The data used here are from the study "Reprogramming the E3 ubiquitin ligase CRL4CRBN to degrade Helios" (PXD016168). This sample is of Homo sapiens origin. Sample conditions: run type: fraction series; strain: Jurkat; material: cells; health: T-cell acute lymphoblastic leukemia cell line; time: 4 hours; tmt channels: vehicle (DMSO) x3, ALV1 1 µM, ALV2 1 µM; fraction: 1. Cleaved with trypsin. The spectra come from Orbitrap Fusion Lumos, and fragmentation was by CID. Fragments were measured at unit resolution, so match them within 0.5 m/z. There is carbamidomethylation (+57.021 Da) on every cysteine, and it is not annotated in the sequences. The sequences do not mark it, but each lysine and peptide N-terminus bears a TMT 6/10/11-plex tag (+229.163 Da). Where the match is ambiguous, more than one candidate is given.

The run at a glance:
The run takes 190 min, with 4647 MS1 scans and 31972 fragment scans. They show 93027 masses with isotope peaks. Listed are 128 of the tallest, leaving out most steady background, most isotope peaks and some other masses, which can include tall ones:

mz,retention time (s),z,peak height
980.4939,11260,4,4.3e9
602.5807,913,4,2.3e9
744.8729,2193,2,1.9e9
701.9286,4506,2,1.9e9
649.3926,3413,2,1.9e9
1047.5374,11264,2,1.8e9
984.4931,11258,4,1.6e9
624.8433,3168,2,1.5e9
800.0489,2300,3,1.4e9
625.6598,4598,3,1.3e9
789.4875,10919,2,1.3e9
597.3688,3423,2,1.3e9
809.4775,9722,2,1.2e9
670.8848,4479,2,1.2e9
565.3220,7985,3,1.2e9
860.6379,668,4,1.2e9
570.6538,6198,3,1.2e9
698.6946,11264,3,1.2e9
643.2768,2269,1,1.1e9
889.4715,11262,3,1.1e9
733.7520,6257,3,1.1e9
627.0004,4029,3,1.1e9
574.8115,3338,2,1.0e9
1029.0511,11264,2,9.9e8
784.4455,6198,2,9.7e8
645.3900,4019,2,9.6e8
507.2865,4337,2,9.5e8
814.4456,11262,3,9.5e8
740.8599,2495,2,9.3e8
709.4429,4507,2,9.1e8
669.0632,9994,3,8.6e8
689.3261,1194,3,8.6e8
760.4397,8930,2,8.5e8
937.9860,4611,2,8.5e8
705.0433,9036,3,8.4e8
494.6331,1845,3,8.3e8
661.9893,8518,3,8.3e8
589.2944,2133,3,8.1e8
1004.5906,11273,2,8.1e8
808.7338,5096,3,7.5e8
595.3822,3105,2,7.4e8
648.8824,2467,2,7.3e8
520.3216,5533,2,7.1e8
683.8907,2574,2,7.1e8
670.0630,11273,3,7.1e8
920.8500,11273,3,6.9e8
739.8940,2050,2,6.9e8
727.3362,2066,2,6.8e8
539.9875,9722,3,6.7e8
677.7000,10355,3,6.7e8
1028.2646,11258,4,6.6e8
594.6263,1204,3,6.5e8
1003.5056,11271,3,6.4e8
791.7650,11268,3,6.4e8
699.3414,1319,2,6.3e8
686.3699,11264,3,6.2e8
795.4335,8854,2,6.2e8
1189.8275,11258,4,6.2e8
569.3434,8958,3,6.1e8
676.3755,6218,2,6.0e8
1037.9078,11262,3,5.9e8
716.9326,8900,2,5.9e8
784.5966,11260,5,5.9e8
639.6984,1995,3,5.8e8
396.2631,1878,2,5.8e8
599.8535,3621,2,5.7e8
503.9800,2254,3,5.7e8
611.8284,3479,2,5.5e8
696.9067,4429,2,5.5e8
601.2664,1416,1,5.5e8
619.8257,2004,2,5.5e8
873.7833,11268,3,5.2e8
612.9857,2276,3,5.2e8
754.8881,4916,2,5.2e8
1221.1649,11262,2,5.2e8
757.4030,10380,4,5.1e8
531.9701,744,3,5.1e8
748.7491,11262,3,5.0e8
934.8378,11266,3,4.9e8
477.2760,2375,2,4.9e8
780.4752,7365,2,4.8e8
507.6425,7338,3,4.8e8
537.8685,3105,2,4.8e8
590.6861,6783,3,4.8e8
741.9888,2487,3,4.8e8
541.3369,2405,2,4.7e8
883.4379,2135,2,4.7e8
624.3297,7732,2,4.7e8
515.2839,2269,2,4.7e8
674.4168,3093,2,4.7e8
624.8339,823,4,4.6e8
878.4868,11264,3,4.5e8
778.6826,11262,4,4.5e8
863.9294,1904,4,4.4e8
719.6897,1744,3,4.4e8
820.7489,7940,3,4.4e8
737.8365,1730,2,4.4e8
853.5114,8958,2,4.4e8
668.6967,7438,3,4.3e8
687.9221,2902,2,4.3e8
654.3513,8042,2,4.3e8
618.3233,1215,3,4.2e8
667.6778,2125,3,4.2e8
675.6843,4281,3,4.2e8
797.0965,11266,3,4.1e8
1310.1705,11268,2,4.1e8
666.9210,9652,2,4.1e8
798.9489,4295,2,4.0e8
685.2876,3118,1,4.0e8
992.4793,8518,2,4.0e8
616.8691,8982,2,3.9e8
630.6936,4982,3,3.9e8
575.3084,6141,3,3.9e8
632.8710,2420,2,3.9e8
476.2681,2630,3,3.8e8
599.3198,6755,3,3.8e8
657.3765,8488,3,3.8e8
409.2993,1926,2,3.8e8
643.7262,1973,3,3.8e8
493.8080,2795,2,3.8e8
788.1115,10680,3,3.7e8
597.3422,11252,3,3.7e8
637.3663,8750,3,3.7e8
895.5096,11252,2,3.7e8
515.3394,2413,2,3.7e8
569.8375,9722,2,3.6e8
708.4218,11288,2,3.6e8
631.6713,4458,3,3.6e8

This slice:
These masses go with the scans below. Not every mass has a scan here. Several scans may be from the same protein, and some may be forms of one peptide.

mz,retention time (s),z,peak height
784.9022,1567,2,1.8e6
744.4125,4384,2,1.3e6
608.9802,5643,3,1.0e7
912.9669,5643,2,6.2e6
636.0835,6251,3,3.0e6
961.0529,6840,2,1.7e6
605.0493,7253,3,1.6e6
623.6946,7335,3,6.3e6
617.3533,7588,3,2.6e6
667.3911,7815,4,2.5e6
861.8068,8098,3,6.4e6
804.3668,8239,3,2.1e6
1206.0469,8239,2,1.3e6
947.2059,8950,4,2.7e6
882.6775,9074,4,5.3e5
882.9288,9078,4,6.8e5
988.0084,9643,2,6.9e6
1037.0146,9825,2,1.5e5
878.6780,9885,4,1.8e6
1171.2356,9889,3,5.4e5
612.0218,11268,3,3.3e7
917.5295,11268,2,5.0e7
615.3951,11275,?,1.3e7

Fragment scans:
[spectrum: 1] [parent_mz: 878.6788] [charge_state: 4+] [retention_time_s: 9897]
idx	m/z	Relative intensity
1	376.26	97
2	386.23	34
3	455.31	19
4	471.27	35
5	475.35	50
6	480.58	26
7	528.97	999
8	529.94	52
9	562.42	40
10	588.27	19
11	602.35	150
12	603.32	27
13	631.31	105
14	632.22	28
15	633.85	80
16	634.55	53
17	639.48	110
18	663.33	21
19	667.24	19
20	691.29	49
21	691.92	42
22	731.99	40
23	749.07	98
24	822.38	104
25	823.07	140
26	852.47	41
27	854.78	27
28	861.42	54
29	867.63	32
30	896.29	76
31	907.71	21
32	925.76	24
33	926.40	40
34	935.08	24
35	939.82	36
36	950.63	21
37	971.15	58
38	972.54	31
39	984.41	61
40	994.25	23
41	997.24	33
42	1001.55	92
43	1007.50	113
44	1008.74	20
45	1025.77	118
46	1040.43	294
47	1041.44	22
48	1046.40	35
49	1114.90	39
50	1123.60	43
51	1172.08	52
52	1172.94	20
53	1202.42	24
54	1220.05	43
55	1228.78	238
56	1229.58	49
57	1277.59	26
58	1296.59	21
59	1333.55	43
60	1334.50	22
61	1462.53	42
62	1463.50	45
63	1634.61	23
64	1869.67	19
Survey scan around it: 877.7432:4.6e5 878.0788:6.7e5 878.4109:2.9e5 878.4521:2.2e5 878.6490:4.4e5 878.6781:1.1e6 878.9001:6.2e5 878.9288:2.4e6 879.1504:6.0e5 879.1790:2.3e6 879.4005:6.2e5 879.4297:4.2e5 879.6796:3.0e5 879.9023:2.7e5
Shortlist:
1. AGLCPDEDDMEGDSFFDDPIPKPEK	0.99
Assigned peaks:
376.26 → y1
471.27 → b3
528.97 → y5++
602.35 → y3
603.32 → y3 iso1
631.31 → b4
632.22 → b4 iso1
749.07 → y9++
822.38 → y10++
852.47 → b14-H2O++
861.42 → b14++
935.08 → b15++
939.82 → y12++
972.54 → b7
997.24 → y13++
1025.77 → y14++
1123.60 → b18++
1172.08 → b19++
1202.42 → b9
1228.78 → b20++
1333.55 → b10
1334.50 → b10 iso1
1462.53 → b11
1463.50 → b11 iso1
1634.61 → b13

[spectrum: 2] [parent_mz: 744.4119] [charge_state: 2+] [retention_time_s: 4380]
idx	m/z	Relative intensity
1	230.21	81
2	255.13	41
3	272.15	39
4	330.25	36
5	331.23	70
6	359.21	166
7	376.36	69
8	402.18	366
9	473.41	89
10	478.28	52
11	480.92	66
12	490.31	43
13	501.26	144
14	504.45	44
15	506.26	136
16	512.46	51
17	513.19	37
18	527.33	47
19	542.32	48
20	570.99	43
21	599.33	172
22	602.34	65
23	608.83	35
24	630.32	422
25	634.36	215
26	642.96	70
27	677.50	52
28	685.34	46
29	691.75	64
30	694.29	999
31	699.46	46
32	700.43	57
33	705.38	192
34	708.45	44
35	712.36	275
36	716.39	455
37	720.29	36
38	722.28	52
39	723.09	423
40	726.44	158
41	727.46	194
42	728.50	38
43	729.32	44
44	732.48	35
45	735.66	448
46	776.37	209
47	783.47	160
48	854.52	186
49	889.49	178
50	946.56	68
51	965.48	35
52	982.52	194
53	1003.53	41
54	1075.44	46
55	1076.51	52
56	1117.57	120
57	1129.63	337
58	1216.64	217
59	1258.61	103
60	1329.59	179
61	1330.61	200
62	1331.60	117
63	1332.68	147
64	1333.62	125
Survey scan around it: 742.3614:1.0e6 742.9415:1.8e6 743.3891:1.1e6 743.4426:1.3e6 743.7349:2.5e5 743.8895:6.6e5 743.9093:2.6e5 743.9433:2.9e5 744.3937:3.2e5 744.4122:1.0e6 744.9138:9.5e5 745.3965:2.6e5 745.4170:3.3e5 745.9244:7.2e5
Shortlist:
1. EFQAALGGNVPR	0.99
Assigned peaks:
255.13 → y2-NH3
272.15 → y2
331.23 → a1
359.21 → b1
478.28 → a2
506.26 → b2
542.32 → y5
599.33 → y6
634.36 → b3
677.50 → a4
705.38 → b4
712.36 → y7
735.66 → p-H2O++
776.37 → b5
783.47 → y8
854.52 → y9
889.49 → b6
946.56 → b7
965.48 → y10-NH3
982.52 → y10
1003.53 → b8
1117.57 → b9
1129.63 → y11
1216.64 → b10

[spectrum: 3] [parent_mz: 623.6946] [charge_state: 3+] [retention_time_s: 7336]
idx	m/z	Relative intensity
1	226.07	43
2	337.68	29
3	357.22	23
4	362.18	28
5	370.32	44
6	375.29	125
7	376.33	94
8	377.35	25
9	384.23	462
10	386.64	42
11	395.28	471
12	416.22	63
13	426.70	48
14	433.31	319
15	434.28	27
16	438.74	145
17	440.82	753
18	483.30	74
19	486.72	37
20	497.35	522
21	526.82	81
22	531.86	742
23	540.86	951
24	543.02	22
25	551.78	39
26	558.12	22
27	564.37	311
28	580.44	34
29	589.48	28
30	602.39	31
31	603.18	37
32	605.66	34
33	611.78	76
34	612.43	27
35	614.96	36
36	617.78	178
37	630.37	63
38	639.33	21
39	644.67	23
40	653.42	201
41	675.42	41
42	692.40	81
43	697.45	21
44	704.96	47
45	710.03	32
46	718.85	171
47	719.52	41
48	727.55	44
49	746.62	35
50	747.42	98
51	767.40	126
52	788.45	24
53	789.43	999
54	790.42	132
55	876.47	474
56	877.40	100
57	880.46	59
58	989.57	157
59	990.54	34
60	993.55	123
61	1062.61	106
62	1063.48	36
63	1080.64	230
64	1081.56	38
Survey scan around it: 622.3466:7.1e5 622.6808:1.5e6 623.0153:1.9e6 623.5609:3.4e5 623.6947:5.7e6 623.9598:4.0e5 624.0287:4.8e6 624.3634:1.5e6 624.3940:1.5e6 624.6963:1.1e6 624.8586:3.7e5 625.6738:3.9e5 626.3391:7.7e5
Shortlist:
1. ADLTHLLSPQMGK	0.99
Assigned peaks:
375.29 → b5-H2O++
384.23 → b5++
395.28 → y5++
416.22 → b2
433.31 → y2
434.28 → y2 iso1
438.74 → y6++
440.82 → b6++
497.35 → b7++
531.86 → b8-H2O++
540.86 → b8++
551.78 → y8++
564.37 → y3
589.48 → b9++
602.39 → a4
617.78 → p-H2O+++
630.37 → b4
653.42 → b10++
675.42 → y4-NH3
692.40 → y4
718.85 → b11++
727.55 → y11++
747.42 → b12++
767.40 → b5
789.43 → y5
790.42 → y5 iso1
876.47 → y6
877.40 → y6 iso1
880.46 → b6
989.57 → y7
990.54 → y7 iso1
993.55 → b7
1062.61 → b8-H2O
1063.48 → b8-H2O iso1
1080.64 → b8
1081.56 → b8 iso1

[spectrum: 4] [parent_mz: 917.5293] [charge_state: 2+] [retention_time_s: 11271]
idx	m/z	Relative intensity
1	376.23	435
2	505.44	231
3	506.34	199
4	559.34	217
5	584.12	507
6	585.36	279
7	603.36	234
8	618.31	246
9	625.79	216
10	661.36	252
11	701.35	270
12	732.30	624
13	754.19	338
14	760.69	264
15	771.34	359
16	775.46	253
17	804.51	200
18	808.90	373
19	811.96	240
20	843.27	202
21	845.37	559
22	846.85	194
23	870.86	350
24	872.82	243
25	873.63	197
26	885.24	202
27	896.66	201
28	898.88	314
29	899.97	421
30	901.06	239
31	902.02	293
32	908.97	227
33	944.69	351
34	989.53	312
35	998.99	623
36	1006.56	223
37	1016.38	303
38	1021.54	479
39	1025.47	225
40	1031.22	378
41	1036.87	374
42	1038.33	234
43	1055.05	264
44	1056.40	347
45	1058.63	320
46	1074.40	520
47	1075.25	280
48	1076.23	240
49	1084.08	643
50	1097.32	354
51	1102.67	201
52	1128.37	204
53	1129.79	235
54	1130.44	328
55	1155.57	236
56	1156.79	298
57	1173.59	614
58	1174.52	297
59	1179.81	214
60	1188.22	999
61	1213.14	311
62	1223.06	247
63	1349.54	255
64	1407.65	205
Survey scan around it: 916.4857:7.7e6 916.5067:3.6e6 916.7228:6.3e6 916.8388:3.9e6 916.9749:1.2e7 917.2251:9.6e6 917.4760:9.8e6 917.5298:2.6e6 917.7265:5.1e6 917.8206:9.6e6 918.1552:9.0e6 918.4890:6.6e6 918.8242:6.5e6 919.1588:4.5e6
Shortlist:
1. NSMVALVENLASK	0.90
Assigned peaks:
376.23 → y1
661.36 → b4
732.30 → b5
845.37 → b6
989.53 → y7
1102.67 → y8
1173.59 → y9
1174.52 → y9 iso1

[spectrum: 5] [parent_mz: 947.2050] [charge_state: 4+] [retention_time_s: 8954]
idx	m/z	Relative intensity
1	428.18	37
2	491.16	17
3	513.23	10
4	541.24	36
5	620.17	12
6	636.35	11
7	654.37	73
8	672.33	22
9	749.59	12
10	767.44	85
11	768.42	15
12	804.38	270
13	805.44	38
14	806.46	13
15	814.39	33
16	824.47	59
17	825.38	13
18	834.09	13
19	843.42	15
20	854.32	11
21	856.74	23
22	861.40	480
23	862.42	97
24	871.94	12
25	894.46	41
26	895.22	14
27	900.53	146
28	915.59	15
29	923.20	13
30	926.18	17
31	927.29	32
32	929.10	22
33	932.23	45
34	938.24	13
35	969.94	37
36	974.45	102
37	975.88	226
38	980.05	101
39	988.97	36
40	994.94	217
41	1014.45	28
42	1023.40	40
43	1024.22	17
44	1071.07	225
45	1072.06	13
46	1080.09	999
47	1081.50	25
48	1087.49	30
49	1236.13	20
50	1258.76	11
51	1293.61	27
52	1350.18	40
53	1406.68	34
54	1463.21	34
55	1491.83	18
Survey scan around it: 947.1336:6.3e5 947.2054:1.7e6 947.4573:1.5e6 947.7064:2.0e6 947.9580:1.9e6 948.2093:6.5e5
Shortlist:
1. ENTDSLELSCLNHSESLPSQDLLLGPSESNDR	0.99
Assigned peaks:
672.33 → b4-NH3
804.38 → y7
805.44 → y7 iso1
814.39 → y15++
861.40 → y8
862.42 → y8 iso1
974.45 → y9
980.05 → b15++
1023.40 → b16++
1071.07 → b17-H2O++
1080.09 → b17++
1087.49 → y10
1236.13 → b20++
1293.61 → b21++
1350.18 → b22++
1406.68 → b23++
1463.21 → b24++

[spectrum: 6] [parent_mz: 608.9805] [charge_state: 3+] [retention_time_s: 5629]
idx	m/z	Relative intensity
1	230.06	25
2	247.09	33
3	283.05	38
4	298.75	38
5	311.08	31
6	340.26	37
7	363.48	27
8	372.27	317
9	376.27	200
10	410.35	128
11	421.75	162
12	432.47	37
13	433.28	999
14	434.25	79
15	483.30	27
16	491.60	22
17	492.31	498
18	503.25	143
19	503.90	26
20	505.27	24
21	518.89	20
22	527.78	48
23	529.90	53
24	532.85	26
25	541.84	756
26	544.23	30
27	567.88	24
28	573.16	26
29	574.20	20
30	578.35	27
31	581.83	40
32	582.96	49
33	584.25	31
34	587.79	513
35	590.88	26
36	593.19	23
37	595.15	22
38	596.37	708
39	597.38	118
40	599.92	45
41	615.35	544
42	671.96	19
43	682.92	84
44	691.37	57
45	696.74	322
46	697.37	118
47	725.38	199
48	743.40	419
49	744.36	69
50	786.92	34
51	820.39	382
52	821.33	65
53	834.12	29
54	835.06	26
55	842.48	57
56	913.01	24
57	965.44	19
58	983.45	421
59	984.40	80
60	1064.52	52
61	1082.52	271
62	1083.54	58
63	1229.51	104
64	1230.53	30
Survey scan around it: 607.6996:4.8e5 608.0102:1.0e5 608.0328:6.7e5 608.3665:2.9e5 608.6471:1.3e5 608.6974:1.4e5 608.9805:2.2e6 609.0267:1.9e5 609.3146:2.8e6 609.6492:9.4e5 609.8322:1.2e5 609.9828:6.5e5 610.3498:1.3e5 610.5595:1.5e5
Shortlist:
1. ADQFEYVM[Oxidation]YGK	0.99
Assigned peaks:
298.75 → y3++
372.27 → y4++
376.27 → y1
421.75 → y5++
433.28 → y2
434.25 → y2 iso1
483.30 → b6-H2O++
492.31 → b6++
503.25 → y6++
532.85 → b7-H2O++
541.84 → b7++
544.23 → b3
567.88 → y7++
578.35 → y3-H2O
596.37 → y3
597.38 → y3 iso1
615.35 → b8++
691.37 → b4
696.74 → b9++
725.38 → y4-H2O or b10++
743.40 → y4
744.36 → y4 iso1
820.39 → b5
821.33 → b5 iso1
842.48 → y5
965.44 → b6-H2O
983.45 → b6
984.40 → b6 iso1
1064.52 → b7-H2O
1082.52 → b7
1083.54 → b7 iso1
1229.51 → b8
1230.53 → b8 iso1

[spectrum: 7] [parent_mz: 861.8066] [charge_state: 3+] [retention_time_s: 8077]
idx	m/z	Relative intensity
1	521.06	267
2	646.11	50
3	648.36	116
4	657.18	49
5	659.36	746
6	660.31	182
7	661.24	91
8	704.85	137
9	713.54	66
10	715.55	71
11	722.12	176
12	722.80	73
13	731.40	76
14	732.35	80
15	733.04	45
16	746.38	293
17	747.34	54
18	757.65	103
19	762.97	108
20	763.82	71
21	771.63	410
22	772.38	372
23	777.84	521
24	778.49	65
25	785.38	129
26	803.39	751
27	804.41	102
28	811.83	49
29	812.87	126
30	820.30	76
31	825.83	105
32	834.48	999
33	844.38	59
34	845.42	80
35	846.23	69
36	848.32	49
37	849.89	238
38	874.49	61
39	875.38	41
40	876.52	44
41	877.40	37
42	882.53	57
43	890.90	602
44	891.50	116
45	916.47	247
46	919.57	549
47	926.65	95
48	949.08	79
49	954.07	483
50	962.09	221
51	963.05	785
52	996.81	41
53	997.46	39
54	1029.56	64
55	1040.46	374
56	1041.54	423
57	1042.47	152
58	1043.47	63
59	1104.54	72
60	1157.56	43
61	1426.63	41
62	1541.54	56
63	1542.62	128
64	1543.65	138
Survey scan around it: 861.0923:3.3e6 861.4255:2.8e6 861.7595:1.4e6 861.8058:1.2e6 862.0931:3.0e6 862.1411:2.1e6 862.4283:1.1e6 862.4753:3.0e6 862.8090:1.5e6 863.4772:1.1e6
Shortlist:
1. HSSEVDINTTLQILGSPGEK	0.99
Assigned peaks:
648.36 → b10-H2O++
659.36 → y4
660.31 → y4 iso1
704.85 → b11-H2O++
746.38 → y5
747.34 → y5 iso1
777.84 → b12++
803.39 → y6
804.41 → y6 iso1
825.83 → b13-H2O++ or b13-NH3++
834.48 → b13++
890.90 → b14++
916.47 → y7
919.57 → b15++
954.07 → b16-H2O++
963.05 → b16++
997.46 → b7
1029.56 → y8
1040.46 → b18++
1104.54 → b19++
1157.56 → y9
1426.63 → b11

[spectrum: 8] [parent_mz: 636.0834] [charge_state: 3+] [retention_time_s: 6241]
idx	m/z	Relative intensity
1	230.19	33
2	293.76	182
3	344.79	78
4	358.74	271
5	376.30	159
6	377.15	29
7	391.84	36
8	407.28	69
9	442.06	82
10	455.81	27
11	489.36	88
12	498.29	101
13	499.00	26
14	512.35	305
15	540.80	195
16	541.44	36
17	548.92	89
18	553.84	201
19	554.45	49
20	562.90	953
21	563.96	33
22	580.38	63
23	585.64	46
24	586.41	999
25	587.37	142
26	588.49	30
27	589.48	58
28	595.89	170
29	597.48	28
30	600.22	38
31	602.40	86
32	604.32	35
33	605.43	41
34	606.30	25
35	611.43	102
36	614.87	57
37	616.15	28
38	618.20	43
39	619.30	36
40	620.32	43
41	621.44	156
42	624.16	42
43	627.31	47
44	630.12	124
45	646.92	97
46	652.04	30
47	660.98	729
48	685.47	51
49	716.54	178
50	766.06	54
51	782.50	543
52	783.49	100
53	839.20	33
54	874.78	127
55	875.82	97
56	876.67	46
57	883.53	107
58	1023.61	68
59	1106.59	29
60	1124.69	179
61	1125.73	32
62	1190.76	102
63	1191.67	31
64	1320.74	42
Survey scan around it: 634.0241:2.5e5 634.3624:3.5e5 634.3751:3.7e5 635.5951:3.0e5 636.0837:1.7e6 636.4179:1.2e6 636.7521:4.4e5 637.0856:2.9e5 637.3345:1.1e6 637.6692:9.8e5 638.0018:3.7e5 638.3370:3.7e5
Shortlist:
1. KEPPLTPVPLK	0.99
Assigned peaks:
293.76 → y3++
358.74 → b2++
376.30 → y1
377.15 → y1 iso1
391.84 → y5++
407.28 → b3++
442.06 → y6++
455.81 → b4++
489.36 → y2
499.00 → y7++
512.35 → b5++
553.84 → b6-H2O++
562.90 → b6++
586.41 → y3
595.89 → y9++
602.40 → b7-H2O++
611.43 → b7++
630.12 → p-H2O+++
685.47 → y4
716.54 → b2
766.06 → b10++
782.50 → y5
783.49 → y5 iso1
883.53 → y6
1023.61 → b5
1124.69 → b6
1125.73 → b6 iso1
1190.76 → y9
1191.67 → y9 iso1
1320.74 → b8

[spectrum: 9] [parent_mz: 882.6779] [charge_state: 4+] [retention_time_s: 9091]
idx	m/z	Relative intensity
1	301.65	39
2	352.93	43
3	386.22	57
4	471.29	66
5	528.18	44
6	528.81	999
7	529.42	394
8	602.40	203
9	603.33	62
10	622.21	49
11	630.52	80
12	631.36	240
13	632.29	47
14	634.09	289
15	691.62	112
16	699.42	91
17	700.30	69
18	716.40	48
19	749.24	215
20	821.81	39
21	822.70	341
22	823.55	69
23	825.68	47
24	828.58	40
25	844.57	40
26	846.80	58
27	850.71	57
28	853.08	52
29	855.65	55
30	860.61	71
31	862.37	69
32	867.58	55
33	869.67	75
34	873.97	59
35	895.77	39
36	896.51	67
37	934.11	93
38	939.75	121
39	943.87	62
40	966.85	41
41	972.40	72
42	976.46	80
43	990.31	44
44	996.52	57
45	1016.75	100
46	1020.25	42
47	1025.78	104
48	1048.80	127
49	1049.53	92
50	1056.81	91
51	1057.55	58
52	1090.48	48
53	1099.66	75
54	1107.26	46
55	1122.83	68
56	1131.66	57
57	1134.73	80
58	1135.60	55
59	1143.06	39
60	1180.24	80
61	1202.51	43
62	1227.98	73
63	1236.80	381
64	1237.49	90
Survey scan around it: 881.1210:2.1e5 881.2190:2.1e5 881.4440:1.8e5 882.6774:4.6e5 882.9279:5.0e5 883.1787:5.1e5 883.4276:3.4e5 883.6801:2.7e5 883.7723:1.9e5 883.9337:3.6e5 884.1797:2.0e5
Compared with scan 1, this peptide measures about 16.00 Da heavier. Shared peaks include that scan's b7, b9, y3, y5++, y9++, y10++, y12++ and y14++. Moved by the same mass, divided by the ion's charge: scan 1's b18++ to 1131.66, b19++ to 1180.24, b20++ to 1236.80.
Shortlist:
1. AGLCPDEDDM[Oxidation]EGDSFFDDPIPKPEK	0.99
Assigned peaks:
471.29 → b3
528.81 → y5++
602.40 → y3
603.33 → y3 iso1
631.36 → b4
632.29 → b4 iso1
634.09 → y7++
691.62 → y8++
749.24 → y9++
822.70 → y10++
934.11 → b15-H2O++ or y20+++
939.75 → y12++
972.40 → b7
1016.75 → b16++ or y14-H2O++
1025.78 → y14++
1056.81 → y5
1131.66 → b18++
1180.24 → b19++
1202.51 → b9
1236.80 → b20++

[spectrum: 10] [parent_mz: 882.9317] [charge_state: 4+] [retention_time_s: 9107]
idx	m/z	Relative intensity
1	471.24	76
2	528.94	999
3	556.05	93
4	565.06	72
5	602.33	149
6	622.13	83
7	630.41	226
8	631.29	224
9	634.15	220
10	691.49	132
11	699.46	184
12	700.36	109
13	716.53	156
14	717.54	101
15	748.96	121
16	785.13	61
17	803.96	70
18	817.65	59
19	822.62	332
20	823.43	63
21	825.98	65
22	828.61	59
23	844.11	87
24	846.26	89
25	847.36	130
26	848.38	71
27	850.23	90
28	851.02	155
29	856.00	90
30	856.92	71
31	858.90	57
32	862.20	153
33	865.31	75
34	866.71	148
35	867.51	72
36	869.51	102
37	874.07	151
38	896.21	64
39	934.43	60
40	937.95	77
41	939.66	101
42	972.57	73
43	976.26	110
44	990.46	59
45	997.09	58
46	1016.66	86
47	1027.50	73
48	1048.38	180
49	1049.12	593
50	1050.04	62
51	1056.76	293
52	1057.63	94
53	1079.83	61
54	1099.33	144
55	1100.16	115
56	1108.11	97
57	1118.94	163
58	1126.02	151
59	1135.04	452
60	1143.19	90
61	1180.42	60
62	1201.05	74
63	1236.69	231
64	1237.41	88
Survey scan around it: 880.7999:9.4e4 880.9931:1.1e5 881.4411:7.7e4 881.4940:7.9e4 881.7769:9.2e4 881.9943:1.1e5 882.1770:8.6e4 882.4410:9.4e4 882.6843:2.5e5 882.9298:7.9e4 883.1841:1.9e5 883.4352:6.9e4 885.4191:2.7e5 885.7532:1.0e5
Shortlist:
1. AGLCPDEDDM[Oxidation]EGDSFFDDPIPKPEK with an M+1 precursor	0.90
Assigned peaks:
471.24 → b3
528.94 → y5++
602.33 → y3
634.15 → y7++
691.49 → y8++
748.96 → y9++
822.62 → y10++
825.98 → b13++
869.51 → b14++
939.66 → y12++
972.57 → b7
997.09 → y13++
1016.66 → b16++ or y14-H2O++
1056.76 → y5
1057.63 → y5 iso1
1236.69 → b20++

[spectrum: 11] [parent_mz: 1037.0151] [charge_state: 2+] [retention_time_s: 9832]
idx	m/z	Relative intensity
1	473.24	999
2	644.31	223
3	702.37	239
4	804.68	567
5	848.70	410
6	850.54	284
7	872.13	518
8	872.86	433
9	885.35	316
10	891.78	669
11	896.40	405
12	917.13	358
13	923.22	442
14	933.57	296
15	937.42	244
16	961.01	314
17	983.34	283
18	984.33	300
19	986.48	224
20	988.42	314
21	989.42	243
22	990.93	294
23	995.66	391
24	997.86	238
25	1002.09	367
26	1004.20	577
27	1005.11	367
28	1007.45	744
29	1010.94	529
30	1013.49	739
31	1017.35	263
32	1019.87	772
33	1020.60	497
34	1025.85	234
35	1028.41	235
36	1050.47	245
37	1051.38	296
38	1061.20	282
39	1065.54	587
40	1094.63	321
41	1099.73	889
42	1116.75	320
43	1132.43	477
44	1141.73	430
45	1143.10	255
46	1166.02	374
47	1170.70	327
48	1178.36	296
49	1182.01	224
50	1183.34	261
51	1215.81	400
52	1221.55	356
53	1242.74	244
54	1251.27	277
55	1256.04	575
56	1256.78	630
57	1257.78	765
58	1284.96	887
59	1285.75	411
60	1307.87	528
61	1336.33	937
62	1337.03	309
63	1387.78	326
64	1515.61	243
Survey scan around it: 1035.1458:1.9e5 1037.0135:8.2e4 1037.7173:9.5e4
Shortlist: no reliable match

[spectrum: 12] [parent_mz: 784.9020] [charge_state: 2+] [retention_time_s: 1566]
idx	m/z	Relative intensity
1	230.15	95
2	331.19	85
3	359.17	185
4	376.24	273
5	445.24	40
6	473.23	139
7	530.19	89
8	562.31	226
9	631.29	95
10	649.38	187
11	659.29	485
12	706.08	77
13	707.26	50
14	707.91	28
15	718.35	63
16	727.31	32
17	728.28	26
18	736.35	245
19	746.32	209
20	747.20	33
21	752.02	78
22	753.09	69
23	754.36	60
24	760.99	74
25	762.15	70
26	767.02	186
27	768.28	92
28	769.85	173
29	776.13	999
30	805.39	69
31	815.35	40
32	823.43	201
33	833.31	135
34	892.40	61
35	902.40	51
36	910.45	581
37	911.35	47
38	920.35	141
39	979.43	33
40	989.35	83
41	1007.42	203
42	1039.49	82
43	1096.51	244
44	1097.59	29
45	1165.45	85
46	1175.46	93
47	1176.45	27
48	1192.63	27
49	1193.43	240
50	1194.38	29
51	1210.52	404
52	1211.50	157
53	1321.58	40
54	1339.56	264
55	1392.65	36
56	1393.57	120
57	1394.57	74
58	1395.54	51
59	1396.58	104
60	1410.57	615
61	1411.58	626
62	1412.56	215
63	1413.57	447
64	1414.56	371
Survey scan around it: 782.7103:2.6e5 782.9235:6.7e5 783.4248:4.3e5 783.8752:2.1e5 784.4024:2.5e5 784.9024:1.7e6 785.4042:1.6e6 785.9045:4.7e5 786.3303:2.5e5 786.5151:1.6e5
Shortlist:
1. ENGESSSSWK	0.99
Assigned peaks:
331.19 → a1
359.17 → b1
376.24 → y1
445.24 → a2
473.23 → b2
530.19 → b3
562.31 → y2
631.29 → a4
649.38 → y3
659.29 → b4
736.35 → y4
746.32 → b5
747.20 → b5 iso1
776.13 → p-H2O++
815.35 → b6-H2O
823.43 → y5
833.31 → b6
902.40 → b7-H2O
910.45 → y6
911.35 → y6 iso1
920.35 → b7
979.43 → a8
989.35 → b8-H2O
1007.42 → b8
1039.49 → y7
1096.51 → y8
1097.59 → y8 iso1
1175.46 → b9-H2O
1192.63 → y9-H2O
1193.43 → b9
1194.38 → b9 iso1
1210.52 → y9
1211.50 → y9 iso1

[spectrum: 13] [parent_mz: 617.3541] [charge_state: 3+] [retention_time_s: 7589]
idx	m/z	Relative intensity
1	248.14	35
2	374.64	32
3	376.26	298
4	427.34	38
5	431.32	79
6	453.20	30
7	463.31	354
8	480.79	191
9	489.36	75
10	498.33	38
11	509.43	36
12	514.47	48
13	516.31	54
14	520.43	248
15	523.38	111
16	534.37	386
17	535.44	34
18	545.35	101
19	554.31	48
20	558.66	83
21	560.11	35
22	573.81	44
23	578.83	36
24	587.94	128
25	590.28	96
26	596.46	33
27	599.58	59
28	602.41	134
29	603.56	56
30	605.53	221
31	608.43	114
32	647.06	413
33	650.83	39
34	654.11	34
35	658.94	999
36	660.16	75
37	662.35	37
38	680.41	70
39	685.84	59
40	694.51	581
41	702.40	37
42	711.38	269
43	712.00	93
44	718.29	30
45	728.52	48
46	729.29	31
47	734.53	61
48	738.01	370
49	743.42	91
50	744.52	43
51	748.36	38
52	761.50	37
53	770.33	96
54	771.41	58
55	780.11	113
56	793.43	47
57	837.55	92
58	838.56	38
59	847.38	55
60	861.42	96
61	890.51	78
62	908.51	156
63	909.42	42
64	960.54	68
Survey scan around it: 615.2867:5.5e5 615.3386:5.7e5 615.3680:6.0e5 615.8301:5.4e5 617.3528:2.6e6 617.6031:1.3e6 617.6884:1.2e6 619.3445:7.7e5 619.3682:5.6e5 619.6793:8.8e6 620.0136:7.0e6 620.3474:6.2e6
Against scan 4, this peptide measures about 16.00 Da heavier. The peaks in common include scan 4's y1. Shifted by that mass: that scan's b5 to 748.36, b6 to 861.42.
Shortlist:
1. NSM[Oxidation]VALVENLASK	0.99
Assigned peaks:
376.26 → y1
463.31 → y2
480.79 → b7++
516.31 → y3-H2O
534.37 → y3
535.44 → y3 iso1
545.35 → b8++
602.41 → b9++
658.94 → b10++
694.51 → b11++
738.01 → b12++
743.42 → y5-H2O
748.36 → b5
761.50 → y5
861.42 → b6
890.51 → y6
960.54 → b7

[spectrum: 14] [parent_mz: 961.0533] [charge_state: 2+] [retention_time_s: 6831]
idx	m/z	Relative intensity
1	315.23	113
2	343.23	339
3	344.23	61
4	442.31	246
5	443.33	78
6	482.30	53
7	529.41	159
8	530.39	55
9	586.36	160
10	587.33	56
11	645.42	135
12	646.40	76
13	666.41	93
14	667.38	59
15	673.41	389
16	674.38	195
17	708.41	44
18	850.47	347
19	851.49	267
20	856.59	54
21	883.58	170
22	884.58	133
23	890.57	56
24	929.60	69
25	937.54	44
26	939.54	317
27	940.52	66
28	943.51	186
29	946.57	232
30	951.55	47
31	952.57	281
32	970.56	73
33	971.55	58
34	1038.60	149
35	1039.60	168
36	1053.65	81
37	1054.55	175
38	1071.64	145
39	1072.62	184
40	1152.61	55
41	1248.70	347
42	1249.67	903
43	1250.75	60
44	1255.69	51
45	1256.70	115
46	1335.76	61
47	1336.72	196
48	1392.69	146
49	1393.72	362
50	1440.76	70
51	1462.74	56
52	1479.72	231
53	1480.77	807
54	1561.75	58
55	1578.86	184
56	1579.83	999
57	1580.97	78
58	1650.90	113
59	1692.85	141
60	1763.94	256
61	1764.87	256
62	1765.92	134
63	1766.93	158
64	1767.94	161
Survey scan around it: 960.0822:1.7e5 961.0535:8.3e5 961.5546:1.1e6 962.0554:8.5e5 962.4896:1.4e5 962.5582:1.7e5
Shortlist:
1. IVSGSPISTPSPSPLPR	0.99
Assigned peaks:
315.23 → a1
343.23 → b1
442.31 → b2
443.33 → b2 iso1
482.30 → y4
529.41 → b3
530.39 → b3 iso1
586.36 → b4
587.33 → b4 iso1
645.42 → a5
666.41 → y6
673.41 → b5
674.38 → b5 iso1
850.47 → y8
883.58 → b7
951.55 → y9
970.56 → b8
1038.60 → y10
1053.65 → b9-H2O
1071.64 → b9
1248.70 → y12
1255.69 → b11
1335.76 → y13
1392.69 → y14
1462.74 → y15-NH3
1479.72 → y15
1561.75 → y16-NH3
1578.86 → y16

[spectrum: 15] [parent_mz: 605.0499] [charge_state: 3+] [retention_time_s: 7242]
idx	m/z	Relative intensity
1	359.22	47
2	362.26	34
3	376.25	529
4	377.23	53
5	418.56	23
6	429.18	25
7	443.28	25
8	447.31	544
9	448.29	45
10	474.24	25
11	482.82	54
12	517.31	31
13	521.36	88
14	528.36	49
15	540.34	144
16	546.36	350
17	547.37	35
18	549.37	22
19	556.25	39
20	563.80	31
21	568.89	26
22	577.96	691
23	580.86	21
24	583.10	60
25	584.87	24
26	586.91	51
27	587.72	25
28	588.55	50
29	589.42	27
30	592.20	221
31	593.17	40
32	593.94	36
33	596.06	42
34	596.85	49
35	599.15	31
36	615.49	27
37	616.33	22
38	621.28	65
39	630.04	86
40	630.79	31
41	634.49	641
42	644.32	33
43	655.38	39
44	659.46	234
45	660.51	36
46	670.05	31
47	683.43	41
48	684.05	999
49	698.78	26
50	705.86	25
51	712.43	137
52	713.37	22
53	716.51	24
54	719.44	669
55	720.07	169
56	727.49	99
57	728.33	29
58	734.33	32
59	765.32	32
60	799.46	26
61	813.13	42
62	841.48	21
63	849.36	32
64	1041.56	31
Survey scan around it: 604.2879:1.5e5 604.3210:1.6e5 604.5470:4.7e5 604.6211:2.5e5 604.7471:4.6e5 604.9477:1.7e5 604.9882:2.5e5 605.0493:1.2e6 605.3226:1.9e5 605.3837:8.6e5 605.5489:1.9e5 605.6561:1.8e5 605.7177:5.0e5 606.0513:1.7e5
Shortlist:
1. QAVAISGGQILVAK	0.99
Assigned peaks:
359.22 → y1-NH3
376.25 → y1
377.23 → y1 iso1
447.31 → y2
521.36 → b9++
546.36 → y3
547.37 → y3 iso1
577.96 → b10++
634.49 → b11++
659.46 → y4
660.51 → y4 iso1
684.05 → b12++
712.43 → b5
713.37 → b5 iso1
719.44 → b13++
799.46 → b6
1041.56 → b9

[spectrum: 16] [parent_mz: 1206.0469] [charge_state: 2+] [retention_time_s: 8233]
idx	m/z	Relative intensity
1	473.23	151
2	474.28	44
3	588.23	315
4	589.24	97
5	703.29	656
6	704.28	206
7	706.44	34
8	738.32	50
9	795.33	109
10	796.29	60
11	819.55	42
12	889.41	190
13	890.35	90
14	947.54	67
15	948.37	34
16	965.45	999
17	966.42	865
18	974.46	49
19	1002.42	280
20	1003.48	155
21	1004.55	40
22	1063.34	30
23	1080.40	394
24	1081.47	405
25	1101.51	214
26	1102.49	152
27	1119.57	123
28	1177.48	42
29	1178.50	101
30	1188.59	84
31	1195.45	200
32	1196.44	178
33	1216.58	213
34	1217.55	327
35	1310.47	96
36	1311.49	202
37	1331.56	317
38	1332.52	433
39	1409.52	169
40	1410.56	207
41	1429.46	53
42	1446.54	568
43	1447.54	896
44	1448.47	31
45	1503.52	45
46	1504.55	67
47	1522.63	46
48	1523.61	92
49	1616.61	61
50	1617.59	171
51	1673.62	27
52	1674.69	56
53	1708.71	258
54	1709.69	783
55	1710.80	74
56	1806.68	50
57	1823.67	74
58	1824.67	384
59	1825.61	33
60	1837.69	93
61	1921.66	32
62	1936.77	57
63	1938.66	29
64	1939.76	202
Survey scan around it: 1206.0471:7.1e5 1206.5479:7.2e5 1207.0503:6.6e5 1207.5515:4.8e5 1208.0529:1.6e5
Shortlist:
1. QDDDWIVDDDGIGYVEDGR	0.99
Assigned peaks:
473.23 → b2
474.28 → b2 iso1
588.23 → b3
589.24 → b3 iso1
703.29 → b4
704.28 → b4 iso1
738.32 → y6
795.33 → y7
796.29 → y7 iso1
889.41 → b5
947.54 → y9-H2O
965.45 → y9
974.46 → a6
1002.42 → b6
1003.48 → b6 iso1
1063.34 → y10-NH3
1080.40 → y10
1101.51 → b7
1102.49 → b7 iso1
1177.48 → y11-H2O
1178.50 → y11-NH3
1188.59 → a8
1195.45 → y11
1196.44 → y11 iso1
1216.58 → b8
1310.47 → y12
1331.56 → b9
1409.52 → y13
1429.46 → b10-NH3
1446.54 → b10
1503.52 → b11
1504.55 → y14-H2O
1522.63 → y14
1616.61 → b12
1673.62 → b13
1708.71 → y15
1806.68 → y16-NH3
1823.67 → y16
1938.66 → y17

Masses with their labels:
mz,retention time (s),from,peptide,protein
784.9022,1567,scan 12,ENGESSSSWK,CAMK1D
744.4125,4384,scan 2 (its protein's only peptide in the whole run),EFQAALGGNVPR,EXTL3 (rests on one peptide)
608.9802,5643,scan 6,ADQFEYVM[Oxidation]YGK,POLR2H
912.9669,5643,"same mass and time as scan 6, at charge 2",ADQFEYVM[Oxidation]YGK,POLR2H
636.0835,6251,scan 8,KEPPLTPVPLK,POLA1
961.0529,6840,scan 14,IVSGSPISTPSPSPLPR,YEATS2
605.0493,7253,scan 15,QAVAISGGQILVAK,YEATS2
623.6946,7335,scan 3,ADLTHLLSPQMGK,XPO4
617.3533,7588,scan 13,NSM[Oxidation]VALVENLASK,MYO1G
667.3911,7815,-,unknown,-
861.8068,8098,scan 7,HSSEVDINTTLQILGSPGEK,XPO4
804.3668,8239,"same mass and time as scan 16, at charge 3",QDDDWIVDDDGIGYVEDGR,POLA1
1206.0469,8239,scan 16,QDDDWIVDDDGIGYVEDGR,POLA1
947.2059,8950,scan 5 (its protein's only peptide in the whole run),ENTDSLELSCLNHSESLPSQDLLLGPSESNDR,SH2B1 (rests on one peptide)
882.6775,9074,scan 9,AGLCPDEDDM[Oxidation]EGDSFFDDPIPKPEK,CEP43
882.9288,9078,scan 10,AGLCPDEDDM[Oxidation]EGDSFFDDPIPKPEK with an M+1 precursor,CEP43
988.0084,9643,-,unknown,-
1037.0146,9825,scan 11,unknown,-
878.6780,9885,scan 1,AGLCPDEDDMEGDSFFDDPIPKPEK,CEP43
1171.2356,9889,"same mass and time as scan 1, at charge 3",AGLCPDEDDMEGDSFFDDPIPKPEK,CEP43
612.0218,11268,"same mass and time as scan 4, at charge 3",NSMVALVENLASK,MYO1G
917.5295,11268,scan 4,NSMVALVENLASK,MYO1G
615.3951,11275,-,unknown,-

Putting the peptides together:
- Scans 3 and 7: 2 peptides of Exportin-4 (XPO4, Q9C0E2). These scans cover residues 572-591 and 624-636 of its 1151 residues.
- Scans 8 and 16: 2 peptides of DNA polymerase alpha catalytic subunit (POLA1, P09884). These scans cover residues 74-92 and 214-224 of its 1462 residues.
- Scans 14 and 15: 2 peptides of YEATS domain-containing protein 2 (YEATS2, Q9ULM3). These scans cover residues 461-477 and 665-678 of its 1422 residues.